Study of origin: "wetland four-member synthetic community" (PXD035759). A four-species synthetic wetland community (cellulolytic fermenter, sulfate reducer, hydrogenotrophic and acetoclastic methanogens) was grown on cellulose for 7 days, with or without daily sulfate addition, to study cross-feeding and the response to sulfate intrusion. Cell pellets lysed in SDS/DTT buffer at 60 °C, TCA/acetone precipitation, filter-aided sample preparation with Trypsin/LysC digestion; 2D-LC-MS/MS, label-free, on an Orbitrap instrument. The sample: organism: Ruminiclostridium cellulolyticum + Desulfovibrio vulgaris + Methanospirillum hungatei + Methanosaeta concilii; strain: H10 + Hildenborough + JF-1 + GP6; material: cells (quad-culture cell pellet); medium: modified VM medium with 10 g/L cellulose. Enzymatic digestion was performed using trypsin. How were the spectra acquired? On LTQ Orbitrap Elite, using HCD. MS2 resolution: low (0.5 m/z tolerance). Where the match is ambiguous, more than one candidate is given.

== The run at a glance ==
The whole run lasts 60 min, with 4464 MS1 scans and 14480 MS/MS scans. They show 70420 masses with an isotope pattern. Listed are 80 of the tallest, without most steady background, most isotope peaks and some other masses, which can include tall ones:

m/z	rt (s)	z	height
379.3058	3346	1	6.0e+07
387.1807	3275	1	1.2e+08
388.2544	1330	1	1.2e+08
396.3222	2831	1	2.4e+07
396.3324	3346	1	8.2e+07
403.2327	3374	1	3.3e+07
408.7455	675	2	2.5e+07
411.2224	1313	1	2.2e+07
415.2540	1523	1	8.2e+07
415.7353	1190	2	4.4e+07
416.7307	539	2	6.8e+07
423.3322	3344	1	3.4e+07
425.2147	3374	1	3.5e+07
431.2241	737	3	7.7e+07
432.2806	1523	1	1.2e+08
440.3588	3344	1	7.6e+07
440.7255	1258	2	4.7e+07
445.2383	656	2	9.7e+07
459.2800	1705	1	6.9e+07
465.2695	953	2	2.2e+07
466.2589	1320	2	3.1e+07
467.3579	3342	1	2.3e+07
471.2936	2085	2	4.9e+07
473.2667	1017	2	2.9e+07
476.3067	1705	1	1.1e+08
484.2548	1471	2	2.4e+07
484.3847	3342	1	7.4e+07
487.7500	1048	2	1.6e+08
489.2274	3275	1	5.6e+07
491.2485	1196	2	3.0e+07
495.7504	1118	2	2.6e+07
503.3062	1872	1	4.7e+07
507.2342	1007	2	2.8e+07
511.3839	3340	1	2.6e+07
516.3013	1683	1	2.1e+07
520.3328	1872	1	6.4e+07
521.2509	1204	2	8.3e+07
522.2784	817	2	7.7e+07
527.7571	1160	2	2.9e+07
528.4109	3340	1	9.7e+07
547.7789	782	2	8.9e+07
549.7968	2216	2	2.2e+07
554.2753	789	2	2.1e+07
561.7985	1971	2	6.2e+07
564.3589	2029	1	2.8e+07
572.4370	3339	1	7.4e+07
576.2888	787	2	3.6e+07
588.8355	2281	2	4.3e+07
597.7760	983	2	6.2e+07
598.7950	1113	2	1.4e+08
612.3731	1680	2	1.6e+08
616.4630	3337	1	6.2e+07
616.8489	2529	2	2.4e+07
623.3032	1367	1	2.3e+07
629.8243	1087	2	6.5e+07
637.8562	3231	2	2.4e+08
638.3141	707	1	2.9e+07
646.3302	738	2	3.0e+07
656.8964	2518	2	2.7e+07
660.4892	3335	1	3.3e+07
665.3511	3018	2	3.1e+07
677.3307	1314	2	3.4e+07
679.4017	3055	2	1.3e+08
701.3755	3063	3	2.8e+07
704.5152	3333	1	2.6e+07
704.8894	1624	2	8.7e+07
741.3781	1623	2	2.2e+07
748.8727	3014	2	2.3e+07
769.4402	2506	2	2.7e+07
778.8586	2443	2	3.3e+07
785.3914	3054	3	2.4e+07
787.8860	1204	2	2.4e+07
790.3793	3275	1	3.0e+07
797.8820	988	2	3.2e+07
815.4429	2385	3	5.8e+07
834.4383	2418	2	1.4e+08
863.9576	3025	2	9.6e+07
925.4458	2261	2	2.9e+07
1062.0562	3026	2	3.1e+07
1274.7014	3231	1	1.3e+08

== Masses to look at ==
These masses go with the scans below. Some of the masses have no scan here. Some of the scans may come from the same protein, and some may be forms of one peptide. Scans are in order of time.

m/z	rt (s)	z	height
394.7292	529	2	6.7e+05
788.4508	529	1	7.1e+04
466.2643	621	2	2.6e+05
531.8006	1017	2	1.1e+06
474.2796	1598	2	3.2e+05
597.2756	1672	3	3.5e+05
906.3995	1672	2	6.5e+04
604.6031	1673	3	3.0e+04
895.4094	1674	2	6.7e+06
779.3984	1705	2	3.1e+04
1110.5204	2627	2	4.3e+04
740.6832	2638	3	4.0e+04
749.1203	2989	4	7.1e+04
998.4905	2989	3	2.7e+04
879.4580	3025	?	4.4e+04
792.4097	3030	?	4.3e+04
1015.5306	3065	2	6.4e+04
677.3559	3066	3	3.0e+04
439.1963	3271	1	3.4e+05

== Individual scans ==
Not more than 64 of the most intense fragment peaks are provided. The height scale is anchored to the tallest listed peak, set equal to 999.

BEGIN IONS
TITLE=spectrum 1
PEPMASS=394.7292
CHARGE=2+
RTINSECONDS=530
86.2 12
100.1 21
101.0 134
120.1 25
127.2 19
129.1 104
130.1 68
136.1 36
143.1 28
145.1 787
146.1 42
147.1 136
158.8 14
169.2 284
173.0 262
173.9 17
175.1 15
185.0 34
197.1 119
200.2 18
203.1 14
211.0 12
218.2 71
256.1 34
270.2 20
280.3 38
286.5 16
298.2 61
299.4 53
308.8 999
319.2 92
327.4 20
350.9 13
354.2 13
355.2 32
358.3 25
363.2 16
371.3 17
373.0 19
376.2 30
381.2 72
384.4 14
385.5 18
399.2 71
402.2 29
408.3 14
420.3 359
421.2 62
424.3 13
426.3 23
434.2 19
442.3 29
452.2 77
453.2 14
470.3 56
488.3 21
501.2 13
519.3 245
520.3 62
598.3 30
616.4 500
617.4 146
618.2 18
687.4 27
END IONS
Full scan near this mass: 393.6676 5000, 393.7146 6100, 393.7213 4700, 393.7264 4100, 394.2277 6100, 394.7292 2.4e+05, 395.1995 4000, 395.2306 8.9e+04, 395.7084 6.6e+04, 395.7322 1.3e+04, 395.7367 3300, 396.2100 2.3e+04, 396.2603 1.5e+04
Ions assigned:
y1	147.1
y2	218.2
y3	319.2
y4	420.3
y5	519.3
y6	616.4
y6^2+	308.8
y7	687.4
b2	173.0
b5	470.3
y1-18	129.1
y4-18	402.2
y6-18	598.3
b5-18	452.2
a2	145.1
a5	442.3
y4 iso1	421.2
b5-18 iso1	453.2
y5 iso1	520.3
y6 iso1	617.4
Rank 1: TAPVTTAK (0.99)
From: Fibronectin type III domain protein (Ccel_0648, B8I7A5)

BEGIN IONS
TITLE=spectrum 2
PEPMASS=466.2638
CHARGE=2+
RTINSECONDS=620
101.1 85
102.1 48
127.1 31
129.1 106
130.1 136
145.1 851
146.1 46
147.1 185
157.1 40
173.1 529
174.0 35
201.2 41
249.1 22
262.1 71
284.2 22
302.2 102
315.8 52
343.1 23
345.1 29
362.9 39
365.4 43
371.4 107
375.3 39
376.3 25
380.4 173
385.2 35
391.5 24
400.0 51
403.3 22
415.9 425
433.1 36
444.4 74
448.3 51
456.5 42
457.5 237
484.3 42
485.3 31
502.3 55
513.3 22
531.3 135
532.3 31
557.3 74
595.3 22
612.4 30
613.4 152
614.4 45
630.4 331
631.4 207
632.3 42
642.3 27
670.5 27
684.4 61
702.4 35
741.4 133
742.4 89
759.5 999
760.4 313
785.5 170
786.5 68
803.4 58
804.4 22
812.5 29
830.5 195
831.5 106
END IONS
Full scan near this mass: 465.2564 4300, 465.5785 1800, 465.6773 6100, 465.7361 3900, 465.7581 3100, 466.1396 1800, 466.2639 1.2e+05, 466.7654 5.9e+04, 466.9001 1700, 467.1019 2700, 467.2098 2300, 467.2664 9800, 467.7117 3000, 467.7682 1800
Ions assigned:
y1	147.1
y2	262.1
y3	375.3
y4	531.3
y5	630.4
y6	759.5
y6^2+	380.4
y7	830.5
y7^2+	415.9
b2	173.1
b3	302.2
b5	557.3
b6	670.5
b7	785.5
y1-18	129.1
y1-17	130.1
y4-18	513.3
y5-18	612.4
y5-17	613.4
y6-18	741.4
y6-18^2+	371.4
y7-18	812.5
b3-18	284.2
a2	145.1
prec-18^2+	457.5
y4 iso1	532.3
y5-17 iso1	614.4
y6 iso1	760.4
b7 iso1	786.5
y7 iso1	831.5
Rank 1: TAEVRIDK (0.99)
From: Fibronectin type III domain protein (Ccel_0648, B8I7A5)

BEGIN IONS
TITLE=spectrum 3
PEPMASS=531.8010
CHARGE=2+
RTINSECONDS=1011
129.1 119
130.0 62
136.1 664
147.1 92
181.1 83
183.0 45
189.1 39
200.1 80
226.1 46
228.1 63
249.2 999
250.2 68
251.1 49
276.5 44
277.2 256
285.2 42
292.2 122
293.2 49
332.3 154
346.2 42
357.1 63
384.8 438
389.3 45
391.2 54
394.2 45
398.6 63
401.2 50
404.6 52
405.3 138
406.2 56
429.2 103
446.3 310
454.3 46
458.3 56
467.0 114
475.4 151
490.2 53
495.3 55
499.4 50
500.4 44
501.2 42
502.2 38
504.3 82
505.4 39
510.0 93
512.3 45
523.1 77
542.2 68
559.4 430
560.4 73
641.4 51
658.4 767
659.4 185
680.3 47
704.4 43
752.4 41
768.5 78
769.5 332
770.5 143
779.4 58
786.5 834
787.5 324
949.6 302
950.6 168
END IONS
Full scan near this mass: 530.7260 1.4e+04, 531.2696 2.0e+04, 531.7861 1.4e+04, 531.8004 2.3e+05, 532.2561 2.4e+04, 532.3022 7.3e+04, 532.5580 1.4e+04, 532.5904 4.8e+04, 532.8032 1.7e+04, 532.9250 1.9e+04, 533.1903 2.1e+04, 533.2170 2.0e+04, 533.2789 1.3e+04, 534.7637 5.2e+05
Ions assigned:
y1	147.1
y3	332.3
y4	446.3
y5	559.4
y6	658.4
y7	786.5
y8	949.6
y8^2+	475.4
b2	277.2
b3	405.3
b4	504.3
y1-18	129.1
y4-17	429.2
y6-17	641.4
y7-18	768.5
y7-17	769.5
a2	249.2
imm. Y	136.1
y5 iso1	560.4
y6 iso1	659.4
y7 iso1	787.5
y8 iso1	950.6
Rank 1: IYQVINGQK (0.99)
From: Fibronectin type III domain protein (Ccel_0648, B8I7A5)

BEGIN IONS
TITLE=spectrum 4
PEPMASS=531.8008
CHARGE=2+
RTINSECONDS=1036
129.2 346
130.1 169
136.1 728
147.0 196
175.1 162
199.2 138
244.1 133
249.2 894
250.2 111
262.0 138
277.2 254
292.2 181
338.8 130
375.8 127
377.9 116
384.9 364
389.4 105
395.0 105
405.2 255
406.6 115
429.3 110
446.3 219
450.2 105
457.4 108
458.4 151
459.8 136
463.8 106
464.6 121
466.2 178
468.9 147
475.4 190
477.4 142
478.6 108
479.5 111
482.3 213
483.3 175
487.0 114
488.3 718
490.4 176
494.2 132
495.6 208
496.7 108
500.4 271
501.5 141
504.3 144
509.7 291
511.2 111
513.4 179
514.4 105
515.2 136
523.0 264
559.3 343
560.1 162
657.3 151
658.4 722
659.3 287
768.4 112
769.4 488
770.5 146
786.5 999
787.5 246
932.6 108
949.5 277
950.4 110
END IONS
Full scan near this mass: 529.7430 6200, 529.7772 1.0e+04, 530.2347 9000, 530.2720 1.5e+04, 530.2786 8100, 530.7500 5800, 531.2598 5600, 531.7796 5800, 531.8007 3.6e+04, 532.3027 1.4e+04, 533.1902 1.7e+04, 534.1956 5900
The same precursor as scan 3 and at about the same time. Recurring here: scan 3's b4, y1, y4, y5, y6, y7, y8 and y8^2+.
Ions assigned:
y1	147.0
y4	446.3
y5	559.3
y6	658.4
y7	786.5
y8	949.5
y8^2+	475.4
b2	277.2
b3	405.2
b4	504.3
y1-18	129.2
y4-17	429.3
y7-17	769.4
a2	249.2
prec-18^2+	523.0
imm. Y	136.1
y5 iso1	560.1
y6 iso1	659.3
y7 iso1	787.5
y8 iso1	950.4
Rank 1: IYQVINGQK (0.99)
From: Fibronectin type III domain protein (Ccel_0648, B8I7A5)

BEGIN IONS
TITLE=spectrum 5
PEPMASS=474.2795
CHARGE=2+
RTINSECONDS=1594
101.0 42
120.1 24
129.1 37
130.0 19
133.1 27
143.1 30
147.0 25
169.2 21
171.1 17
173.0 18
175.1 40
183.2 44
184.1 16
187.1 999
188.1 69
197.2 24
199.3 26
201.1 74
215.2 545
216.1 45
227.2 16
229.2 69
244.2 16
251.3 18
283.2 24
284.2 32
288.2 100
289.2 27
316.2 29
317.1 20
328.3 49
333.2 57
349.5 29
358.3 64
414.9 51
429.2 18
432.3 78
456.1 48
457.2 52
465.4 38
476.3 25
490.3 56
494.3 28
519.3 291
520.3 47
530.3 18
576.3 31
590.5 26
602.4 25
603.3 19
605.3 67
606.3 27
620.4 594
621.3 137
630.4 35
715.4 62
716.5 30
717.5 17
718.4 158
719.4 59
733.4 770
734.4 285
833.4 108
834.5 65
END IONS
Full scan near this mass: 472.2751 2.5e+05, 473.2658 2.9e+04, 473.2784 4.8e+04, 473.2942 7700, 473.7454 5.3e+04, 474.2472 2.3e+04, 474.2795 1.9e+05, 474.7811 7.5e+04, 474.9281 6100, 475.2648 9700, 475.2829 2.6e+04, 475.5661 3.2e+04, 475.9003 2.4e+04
Ions assigned:
y1	175.1
y3	333.2
y4	432.3
y5	519.3
y6	620.4
y7	733.4
b2	215.2
b3	328.3
y3-17	316.2
y6-18	602.4
y7-18	715.4
b2-18	197.2
a2	187.1
y5 iso1	520.3
y6 iso1	621.3
y7 iso1	734.4
Rank 1: TLLTSVTGR (0.99)
From: Fibronectin type III domain protein (Ccel_0648, B8I7A5)

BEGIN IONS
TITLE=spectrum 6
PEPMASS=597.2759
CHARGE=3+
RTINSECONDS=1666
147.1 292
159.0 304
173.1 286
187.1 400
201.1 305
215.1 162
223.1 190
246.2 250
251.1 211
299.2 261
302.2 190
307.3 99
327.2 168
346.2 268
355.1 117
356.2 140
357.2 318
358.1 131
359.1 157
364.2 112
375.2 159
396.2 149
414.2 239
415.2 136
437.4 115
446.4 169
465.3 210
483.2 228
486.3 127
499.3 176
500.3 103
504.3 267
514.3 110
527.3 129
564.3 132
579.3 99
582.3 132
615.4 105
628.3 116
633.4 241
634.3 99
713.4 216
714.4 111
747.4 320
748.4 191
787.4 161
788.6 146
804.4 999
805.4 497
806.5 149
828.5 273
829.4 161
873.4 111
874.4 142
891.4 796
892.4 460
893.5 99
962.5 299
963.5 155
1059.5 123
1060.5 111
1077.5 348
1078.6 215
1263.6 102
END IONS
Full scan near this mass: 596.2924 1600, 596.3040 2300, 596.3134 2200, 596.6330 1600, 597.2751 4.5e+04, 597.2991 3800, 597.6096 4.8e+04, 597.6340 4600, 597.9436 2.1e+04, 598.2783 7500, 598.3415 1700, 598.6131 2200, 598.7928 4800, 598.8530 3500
Ions assigned:
y1	147.1
y2	246.2
y3	375.2
y4	504.3
y5	633.4
y6	747.4
y7	804.4
y8	891.4
y8^2+	446.4
y9	962.5
y10	1077.5
y12	1263.6
b2	201.1
b3	364.2
b4	527.3
b6	713.4
b7	828.5
b11^2+	579.3
y4-18	486.3
y5-18	615.4
y7-17	787.4
y8-18	873.4
y8-17	874.4
y8-18^2+	437.4
y10-18	1059.5
b3-18	346.2
a2	173.1
a4	499.3
y5 iso1	634.3
b6 iso1	714.4
y6 iso1	748.4
y7 iso1	805.4
b7 iso1	829.4
y8 iso1	892.4
y9 iso1	963.5
y10 iso1	1078.6
Rank 1: ISYYSVDASGNEEEVK (0.99)
From: Fibronectin type III domain protein (Ccel_0648, B8I7A5)

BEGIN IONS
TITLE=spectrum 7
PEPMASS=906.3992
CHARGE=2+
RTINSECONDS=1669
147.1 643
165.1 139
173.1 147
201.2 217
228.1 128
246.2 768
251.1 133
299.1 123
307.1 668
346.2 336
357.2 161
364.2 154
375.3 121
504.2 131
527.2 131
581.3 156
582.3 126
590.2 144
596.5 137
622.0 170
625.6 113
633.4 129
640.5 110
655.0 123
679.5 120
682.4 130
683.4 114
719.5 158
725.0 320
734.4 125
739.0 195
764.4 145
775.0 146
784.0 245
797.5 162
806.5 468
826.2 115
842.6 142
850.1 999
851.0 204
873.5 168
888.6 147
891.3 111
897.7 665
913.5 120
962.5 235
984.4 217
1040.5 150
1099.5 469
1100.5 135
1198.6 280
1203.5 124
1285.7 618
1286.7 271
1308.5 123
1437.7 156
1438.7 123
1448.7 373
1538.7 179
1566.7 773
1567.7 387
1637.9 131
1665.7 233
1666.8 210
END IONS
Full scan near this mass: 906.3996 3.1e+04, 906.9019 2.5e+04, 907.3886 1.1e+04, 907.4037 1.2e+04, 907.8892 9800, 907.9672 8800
Compared with scan 6, this peptide measures about 21.98 Da heavier. The peaks in common include that scan's b3, b4, y1, y2, y3, y4, y5 and y9. Moved by the same mass: that scan's y10 to 1099.5, y12 to 1285.7.
Ions assigned:
y1	147.1
y2	246.2
y3	375.3
y4	504.2
y5	633.4
y9	962.5
y10	1099.5
y11	1198.6
y12	1285.7
y13	1448.7
y13^2+	725.0
y14^2+	806.5
y15^2+	850.1
b2	201.2
b3	364.2
b4	527.2
b12	1308.5
b13	1437.7
b14	1566.7
b15	1665.7
y2-18	228.1
y8-18	873.5
y14-18^2+	797.5
b3-18	346.2
a2	173.1
a14	1538.7
prec-18^2+	897.7
y10 iso1	1100.5
y12 iso1	1286.7
b13 iso1	1438.7
b14 iso1	1567.7
b15 iso1	1666.8
Rank 1: ISYYSVDASGNEEEVK with a sodium ion in place of a proton (+21.982 Da) (unlocalised) (0.90)
From: Fibronectin type III domain protein (Ccel_0648, B8I7A5)

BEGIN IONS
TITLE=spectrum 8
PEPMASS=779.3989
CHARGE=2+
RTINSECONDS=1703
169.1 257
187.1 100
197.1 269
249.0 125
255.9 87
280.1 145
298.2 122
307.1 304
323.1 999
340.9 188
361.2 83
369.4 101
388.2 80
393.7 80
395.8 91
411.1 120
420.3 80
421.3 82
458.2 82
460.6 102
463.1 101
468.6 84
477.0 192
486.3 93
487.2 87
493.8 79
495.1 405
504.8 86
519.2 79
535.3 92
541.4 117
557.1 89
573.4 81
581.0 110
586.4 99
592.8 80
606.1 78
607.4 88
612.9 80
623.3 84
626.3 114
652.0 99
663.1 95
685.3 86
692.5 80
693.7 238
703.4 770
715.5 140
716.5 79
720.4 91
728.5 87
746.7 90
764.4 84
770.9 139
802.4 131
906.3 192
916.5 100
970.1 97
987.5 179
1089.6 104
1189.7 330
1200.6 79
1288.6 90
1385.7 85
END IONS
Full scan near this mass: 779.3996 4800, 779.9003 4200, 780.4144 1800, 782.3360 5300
Ions assigned:
y3	420.3
y4	535.3
y5	606.1
y6	703.4
y7	802.4
y8	916.5
y9	987.5
y11	1189.7
y12	1288.6
y13	1385.7
y13^2+	693.7
b4	369.4
y6-18	685.3
Rank 1: TAPVTTANVPADWSK (0.99)
From: Fibronectin type III domain protein (Ccel_0648, B8I7A5)

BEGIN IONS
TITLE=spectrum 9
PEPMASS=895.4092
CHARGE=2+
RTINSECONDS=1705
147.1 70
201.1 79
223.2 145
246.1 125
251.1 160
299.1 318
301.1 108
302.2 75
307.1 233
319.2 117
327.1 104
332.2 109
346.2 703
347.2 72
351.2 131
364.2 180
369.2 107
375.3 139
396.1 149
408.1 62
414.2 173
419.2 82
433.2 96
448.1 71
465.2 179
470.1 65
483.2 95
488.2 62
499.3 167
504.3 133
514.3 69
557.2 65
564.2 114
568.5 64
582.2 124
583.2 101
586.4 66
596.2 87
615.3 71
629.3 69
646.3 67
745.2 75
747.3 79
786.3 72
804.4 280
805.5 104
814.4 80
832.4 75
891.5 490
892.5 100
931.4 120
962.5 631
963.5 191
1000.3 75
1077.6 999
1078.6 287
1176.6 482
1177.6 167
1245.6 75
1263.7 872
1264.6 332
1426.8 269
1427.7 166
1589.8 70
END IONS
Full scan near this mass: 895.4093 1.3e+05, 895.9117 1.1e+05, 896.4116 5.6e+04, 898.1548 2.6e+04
Same neutral mass as scan 6, at another charge. Shared peaks include scan 6's y2, y3, y4, y7, y8, y9, y10 and y12.
Ions assigned:
y1	147.1
y2	246.1
y3	375.3
y4	504.3
y7	804.4
y8	891.5
y9	962.5
y10	1077.6
y11	1176.6
y12	1263.7
y13	1426.8
y14	1589.8
b2	201.1
b3	364.2
y5-18	615.3
y12-18	1245.6
b3-18	346.2
b5-18	596.2
a4	499.3
a5	586.4
y7 iso1	805.5
y8 iso1	892.5
y9 iso1	963.5
y10 iso1	1078.6
y11 iso1	1177.6
y12 iso1	1264.6
y13 iso1	1427.7
Rank 1: ISYYSVDASGNEEEVK (0.99)
From: Fibronectin type III domain protein (Ccel_0648, B8I7A5)

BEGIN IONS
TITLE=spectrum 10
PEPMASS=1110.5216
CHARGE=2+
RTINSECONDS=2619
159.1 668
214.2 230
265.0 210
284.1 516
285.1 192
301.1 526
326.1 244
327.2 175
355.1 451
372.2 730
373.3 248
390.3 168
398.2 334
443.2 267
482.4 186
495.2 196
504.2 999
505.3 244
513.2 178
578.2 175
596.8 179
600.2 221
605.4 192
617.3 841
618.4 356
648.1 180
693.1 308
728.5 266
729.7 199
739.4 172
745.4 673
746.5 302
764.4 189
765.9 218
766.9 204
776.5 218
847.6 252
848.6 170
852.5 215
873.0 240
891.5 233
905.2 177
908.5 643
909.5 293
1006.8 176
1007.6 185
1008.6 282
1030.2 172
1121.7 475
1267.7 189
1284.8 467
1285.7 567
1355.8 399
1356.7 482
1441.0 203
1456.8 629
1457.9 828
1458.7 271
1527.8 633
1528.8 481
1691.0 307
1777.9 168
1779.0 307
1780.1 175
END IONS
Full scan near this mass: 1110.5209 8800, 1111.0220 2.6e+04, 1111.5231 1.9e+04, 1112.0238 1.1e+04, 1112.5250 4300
Ions assigned:
y3	390.3
y4	504.2
y5	617.3
y6	745.4
y7	908.5
y8	1007.6
y9	1121.7
y10	1284.8
y11	1355.8
y12	1456.8
y13	1527.8
y14	1691.0
y15	1777.9
b2	301.1
b3	372.2
b4	443.2
b6	693.1
b7	764.4
y5-17	600.2
y7-17	891.5
y10-17	1267.7
y18-18^2+	1008.6
b2-17	284.1
b3-17	355.1
b5-17	513.2
b8-18	847.6
b3 iso1	373.3
y4 iso1	505.3
y5 iso1	618.4
y6 iso1	746.5
b8-18 iso1	848.6
y7 iso1	909.5
y13 iso1	1528.8
Rank 1: WNAASYATAYNVYQINNEK (0.99)
From: Fibronectin type III domain protein (Ccel_0648, B8I7A5)

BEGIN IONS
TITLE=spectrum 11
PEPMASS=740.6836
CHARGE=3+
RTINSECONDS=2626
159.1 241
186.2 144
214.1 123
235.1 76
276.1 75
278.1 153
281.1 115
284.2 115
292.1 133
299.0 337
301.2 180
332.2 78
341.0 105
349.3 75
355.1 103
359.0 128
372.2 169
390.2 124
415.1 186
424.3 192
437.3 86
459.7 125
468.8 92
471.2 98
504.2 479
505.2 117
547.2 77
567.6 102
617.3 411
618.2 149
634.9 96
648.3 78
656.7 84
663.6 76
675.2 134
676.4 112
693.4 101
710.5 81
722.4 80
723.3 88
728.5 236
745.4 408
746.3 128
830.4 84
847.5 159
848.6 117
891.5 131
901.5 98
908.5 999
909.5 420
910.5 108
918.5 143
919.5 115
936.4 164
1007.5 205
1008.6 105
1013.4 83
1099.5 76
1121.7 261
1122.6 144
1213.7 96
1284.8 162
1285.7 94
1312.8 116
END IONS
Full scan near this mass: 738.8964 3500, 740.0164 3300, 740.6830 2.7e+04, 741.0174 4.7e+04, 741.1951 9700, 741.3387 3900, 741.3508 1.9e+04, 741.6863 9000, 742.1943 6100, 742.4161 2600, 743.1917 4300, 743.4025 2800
Same neutral mass as scan 10, in a different charge state and at about the same time. The peaks in common include scan 10's y3, y4, y5, y6, y7, y8, y9 and y10.
Ions assigned:
y2	276.1
y3	390.2
y4	504.2
y5	617.3
y6	745.4
y7	908.5
y8	1007.5
y9	1121.7
y10	1284.8
b2	301.2
b3	372.2
b6	693.4
b9	936.4
b9^2+	468.8
b10	1099.5
b11	1213.7
b12	1312.8
b12^2+	656.7
y7-17	891.5
b2-17	284.2
b9-18	918.5
imm. W	159.1
y4 iso1	505.2
y5 iso1	618.2
y7 iso1	909.5
y8 iso1	1008.6
y9 iso1	1122.6
y10 iso1	1285.7
Rank 1: WNAASYATAYNVYQINNEK (0.99)
From: Fibronectin type III domain protein (Ccel_0648, B8I7A5)

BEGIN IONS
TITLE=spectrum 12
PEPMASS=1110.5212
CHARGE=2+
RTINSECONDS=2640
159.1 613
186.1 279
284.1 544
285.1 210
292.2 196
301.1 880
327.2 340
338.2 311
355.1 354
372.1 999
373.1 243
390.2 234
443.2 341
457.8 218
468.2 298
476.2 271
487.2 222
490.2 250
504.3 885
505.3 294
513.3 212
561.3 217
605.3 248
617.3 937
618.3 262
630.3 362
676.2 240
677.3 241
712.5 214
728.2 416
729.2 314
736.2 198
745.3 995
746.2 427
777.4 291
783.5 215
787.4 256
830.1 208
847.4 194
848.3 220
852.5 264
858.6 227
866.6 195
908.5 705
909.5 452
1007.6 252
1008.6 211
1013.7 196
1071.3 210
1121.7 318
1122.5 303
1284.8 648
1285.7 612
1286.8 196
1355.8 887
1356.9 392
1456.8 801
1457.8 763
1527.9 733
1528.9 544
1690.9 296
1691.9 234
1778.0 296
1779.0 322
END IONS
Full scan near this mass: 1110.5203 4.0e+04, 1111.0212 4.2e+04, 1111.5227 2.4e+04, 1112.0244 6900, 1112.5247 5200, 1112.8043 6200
The same precursor as scan 10 and at about the same time. Recurring here: scan 10's y8, y9, y10, y11, y12, y13, y14 and y15.
Ions assigned:
y3	390.2
y4	504.3
y5	617.3
y6	745.3
y7	908.5
y8	1007.6
y9	1121.7
y9^2+	561.3
y10	1284.8
y11	1355.8
y12	1456.8
y13	1527.9
y14	1690.9
y15	1778.0
b2	301.1
b3	372.1
b4	443.2
y4-17	487.2
b2-17	284.1
b3-17	355.1
b5-17	513.3
b6-17	676.2
b8-18	847.4
b8-17	848.3
a7	736.2
b3 iso1	373.1
y4 iso1	505.3
y5 iso1	618.3
y6 iso1	746.2
y7 iso1	909.5
y10 iso1	1285.7
y11 iso1	1356.9
y12 iso1	1457.8
y13 iso1	1528.9
y14 iso1	1691.9
y15 iso1	1779.0
Rank 1: WNAASYATAYNVYQINNEK (0.99)
From: Fibronectin type III domain protein (Ccel_0648, B8I7A5)

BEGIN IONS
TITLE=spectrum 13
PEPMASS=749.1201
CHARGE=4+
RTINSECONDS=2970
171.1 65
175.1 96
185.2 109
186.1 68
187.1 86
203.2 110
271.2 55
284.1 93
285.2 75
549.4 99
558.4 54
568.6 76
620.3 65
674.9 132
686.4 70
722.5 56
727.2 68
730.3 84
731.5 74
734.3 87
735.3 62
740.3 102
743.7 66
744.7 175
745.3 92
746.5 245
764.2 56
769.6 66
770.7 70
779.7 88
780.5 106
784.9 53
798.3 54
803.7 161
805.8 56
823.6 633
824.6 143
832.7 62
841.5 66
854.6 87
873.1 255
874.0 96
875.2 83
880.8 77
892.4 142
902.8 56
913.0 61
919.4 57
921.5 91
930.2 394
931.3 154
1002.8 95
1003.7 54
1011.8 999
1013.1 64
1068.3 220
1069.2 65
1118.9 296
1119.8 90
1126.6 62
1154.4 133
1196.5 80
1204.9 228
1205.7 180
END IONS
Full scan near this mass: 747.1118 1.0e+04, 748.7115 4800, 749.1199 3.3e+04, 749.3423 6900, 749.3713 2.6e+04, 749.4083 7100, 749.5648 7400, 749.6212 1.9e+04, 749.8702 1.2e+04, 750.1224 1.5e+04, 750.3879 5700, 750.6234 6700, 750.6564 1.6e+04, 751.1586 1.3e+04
Ions assigned:
y5	549.4
y6	686.4
y15^2+	823.6
y16^2+	873.1
y17^2+	930.2
y18^2+	1011.8
y19^2+	1068.3
y20^2+	1118.9
y21^2+	1154.4
y22^2+	1204.9
y22^3+	803.7
b2	203.2
b2-18	185.2
b3-18	284.1
a6	558.4
y1 or a2	175.1
y18^3+ or b13^2+	674.9
b8-18 or y20-18^3+	740.3
Rank 1: TTVNGLTATIYNVSAGDHTYEVHSLSSR (0.99)
From: Fibronectin type III domain protein (Ccel_0648, B8I7A5)

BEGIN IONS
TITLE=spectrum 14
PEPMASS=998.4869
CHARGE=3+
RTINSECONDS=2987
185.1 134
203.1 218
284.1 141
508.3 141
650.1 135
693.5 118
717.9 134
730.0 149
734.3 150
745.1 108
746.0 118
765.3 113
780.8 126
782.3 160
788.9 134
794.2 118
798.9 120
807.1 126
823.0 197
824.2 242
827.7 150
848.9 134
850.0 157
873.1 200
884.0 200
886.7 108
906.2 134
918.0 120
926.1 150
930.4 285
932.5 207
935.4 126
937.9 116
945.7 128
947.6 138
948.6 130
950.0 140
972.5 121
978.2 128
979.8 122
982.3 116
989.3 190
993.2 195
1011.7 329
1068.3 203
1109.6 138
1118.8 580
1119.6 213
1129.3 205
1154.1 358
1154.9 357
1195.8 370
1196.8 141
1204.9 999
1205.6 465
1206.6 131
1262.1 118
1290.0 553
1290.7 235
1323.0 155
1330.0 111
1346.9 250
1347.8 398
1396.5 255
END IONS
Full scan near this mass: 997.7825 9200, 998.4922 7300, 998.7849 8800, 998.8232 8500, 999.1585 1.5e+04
The same neutral mass as scan 13, in a different charge state and at about the same time. Recurring here: scan 13's b2, y16^2+, y18^2+, y19^2+, y20^2+, y21^2+ and y22^2+.
Ions assigned:
y16^2+	873.1
y18^2+	1011.7
y19^2+	1068.3
y20^2+	1118.8
y21^2+	1154.1
y22^2+	1204.9
y24^2+	1290.0
y25^2+	1346.9
y26^2+	1396.5
b2	203.1
b10	972.5
b16^2+	782.3
b25^2+	1323.0
y22-18^2+	1195.8
b2-18	185.1
b3-18	284.1
b19-18^2+	950.0
Rank 1: TTVNGLTATIYNVSAGDHTYEVHSLSSR (0.90)
From: Fibronectin type III domain protein (Ccel_0648, B8I7A5)

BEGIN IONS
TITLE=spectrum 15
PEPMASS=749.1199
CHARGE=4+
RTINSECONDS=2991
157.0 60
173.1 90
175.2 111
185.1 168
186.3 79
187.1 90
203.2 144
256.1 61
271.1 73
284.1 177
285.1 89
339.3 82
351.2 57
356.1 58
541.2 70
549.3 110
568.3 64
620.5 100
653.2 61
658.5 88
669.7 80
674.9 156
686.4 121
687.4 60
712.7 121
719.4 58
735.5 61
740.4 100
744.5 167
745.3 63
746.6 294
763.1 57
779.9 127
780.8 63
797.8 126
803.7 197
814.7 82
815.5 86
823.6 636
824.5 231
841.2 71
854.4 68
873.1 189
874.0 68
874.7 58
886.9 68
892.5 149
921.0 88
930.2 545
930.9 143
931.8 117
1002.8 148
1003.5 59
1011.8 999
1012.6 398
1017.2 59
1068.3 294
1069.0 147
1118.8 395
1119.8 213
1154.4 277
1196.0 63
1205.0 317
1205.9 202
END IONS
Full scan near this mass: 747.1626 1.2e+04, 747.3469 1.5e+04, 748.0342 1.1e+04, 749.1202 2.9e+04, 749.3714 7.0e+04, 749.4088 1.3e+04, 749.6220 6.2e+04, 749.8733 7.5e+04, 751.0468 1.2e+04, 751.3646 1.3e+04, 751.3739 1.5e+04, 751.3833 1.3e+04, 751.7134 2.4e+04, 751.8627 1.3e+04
Same precursor as scan 13 and at about the same time. Shared peaks include that scan's y15^2+, y16^2+, y17^2+, y18^2+, y19^2+, y20^2+, y22^2+ and y22^3+.
Ions assigned:
y5	549.3
y6	686.4
y11^2+	658.5
y14^2+	779.9
y15^2+	823.6
y16^2+	873.1
y17^2+	930.2
y17^3+	620.5
y18^2+	1011.8
y19^2+	1068.3
y19^3+	712.7
y20^2+	1118.8
y22^2+	1205.0
y22^3+	803.7
b2	203.2
y1-18	157.0
y17-18^2+	921.0
b2-18	185.1
b3-18	284.1
y1 or a2	175.2
y18^3+ or b13^2+	674.9
y21^2+ or b22^2+	1154.4
Rank 1: TTVNGLTATIYNVSAGDHTYEVHSLSSR (0.99)
From: Fibronectin type III domain protein (Ccel_0648, B8I7A5)

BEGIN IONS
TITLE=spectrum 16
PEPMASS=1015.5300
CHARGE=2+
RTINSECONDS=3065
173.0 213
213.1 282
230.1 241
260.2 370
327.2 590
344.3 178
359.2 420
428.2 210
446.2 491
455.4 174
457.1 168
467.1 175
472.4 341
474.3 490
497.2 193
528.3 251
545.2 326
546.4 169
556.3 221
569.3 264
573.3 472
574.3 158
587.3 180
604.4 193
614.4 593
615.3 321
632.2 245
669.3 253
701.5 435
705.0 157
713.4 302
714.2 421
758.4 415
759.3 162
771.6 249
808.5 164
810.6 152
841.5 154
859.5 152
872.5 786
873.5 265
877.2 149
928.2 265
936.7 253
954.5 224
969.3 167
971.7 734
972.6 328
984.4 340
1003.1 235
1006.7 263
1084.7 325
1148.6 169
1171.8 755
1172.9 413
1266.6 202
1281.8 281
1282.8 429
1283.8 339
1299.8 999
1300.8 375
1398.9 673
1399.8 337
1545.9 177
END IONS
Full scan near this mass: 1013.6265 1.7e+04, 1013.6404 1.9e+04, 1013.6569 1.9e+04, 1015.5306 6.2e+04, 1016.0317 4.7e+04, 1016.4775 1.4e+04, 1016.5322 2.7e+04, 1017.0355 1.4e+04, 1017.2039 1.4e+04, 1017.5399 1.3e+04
Ions assigned:
y2	260.2
y3	359.2
y4	472.4
y5	587.3
y6	701.5
y7	758.4
y8	872.5
y9	971.7
y10	1084.7
y11	1171.8
y12	1299.8
y13	1398.9
y14	1545.9
y17^2+	936.7
b6	632.2
b8	859.5
y4-17	455.4
y5-18	569.3
y9-17	954.5
y12-18	1281.8
b5-18	467.1
b6-18	614.4
b7-18	713.4
b8-18	841.5
a5	457.1
a6	604.4
prec-18^2+	1006.7
y7 iso1	759.3
y8 iso1	873.5
y9 iso1	972.6
y11 iso1	1172.9
y12 iso1	1300.8
y13 iso1	1399.8
Rank 1: SAPDNFVQSIVNGNDIVLK (0.99)
From: Fibronectin type III domain protein (Ccel_0648, B8I7A5)

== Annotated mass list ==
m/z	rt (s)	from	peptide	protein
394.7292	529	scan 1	TAPVTTAK	Fibronectin type III domain protein (B8I7A5)
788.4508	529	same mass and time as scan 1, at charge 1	TAPVTTAK	Fibronectin type III domain protein (B8I7A5)
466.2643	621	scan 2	TAEVRIDK	Fibronectin type III domain protein (B8I7A5)
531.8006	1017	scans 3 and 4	IYQVINGQK	Fibronectin type III domain protein (B8I7A5)
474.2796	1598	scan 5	TLLTSVTGR	Fibronectin type III domain protein (B8I7A5)
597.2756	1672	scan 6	ISYYSVDASGNEEEVK	Fibronectin type III domain protein (B8I7A5)
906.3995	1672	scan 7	ISYYSVDASGNEEEVK with a sodium ion in place of a proton (+21.982 Da) (unlocalised)	Fibronectin type III domain protein (B8I7A5)
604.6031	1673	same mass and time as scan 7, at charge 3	ISYYSVDASGNEEEVK + a sodium ion in place of a proton (+21.982 Da) (site open)	Fibronectin type III domain protein (B8I7A5)
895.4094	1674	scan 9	ISYYSVDASGNEEEVK	Fibronectin type III domain protein (B8I7A5)
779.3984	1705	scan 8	TAPVTTANVPADWSK	Fibronectin type III domain protein (B8I7A5)
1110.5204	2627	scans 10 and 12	WNAASYATAYNVYQINNEK	Fibronectin type III domain protein (B8I7A5)
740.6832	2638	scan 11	WNAASYATAYNVYQINNEK	Fibronectin type III domain protein (B8I7A5)
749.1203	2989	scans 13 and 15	TTVNGLTATIYNVSAGDHTYEVHSLSSR	Fibronectin type III domain protein (B8I7A5)
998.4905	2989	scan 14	TTVNGLTATIYNVSAGDHTYEVHSLSSR	Fibronectin type III domain protein (B8I7A5)
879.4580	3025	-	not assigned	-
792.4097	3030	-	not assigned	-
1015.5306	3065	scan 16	SAPDNFVQSIVNGNDIVLK	Fibronectin type III domain protein (B8I7A5)
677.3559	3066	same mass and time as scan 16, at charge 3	SAPDNFVQSIVNGNDIVLK	Fibronectin type III domain protein (B8I7A5)
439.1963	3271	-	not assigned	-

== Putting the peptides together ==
- Scans 1, 2, 3, 4, 5, 6, 7, 8, 9, 10, 11, 12, 13, 14, 15 and 16: 9 peptides of Fibronectin type III domain protein (Ccel_0648, B8I7A5). These scans cover residues 166-174, 335-343, 525-552, 1014-1051, 1356-1363, 1422-1437, 1446-1460 and 1528-1535 of its 1795 residues.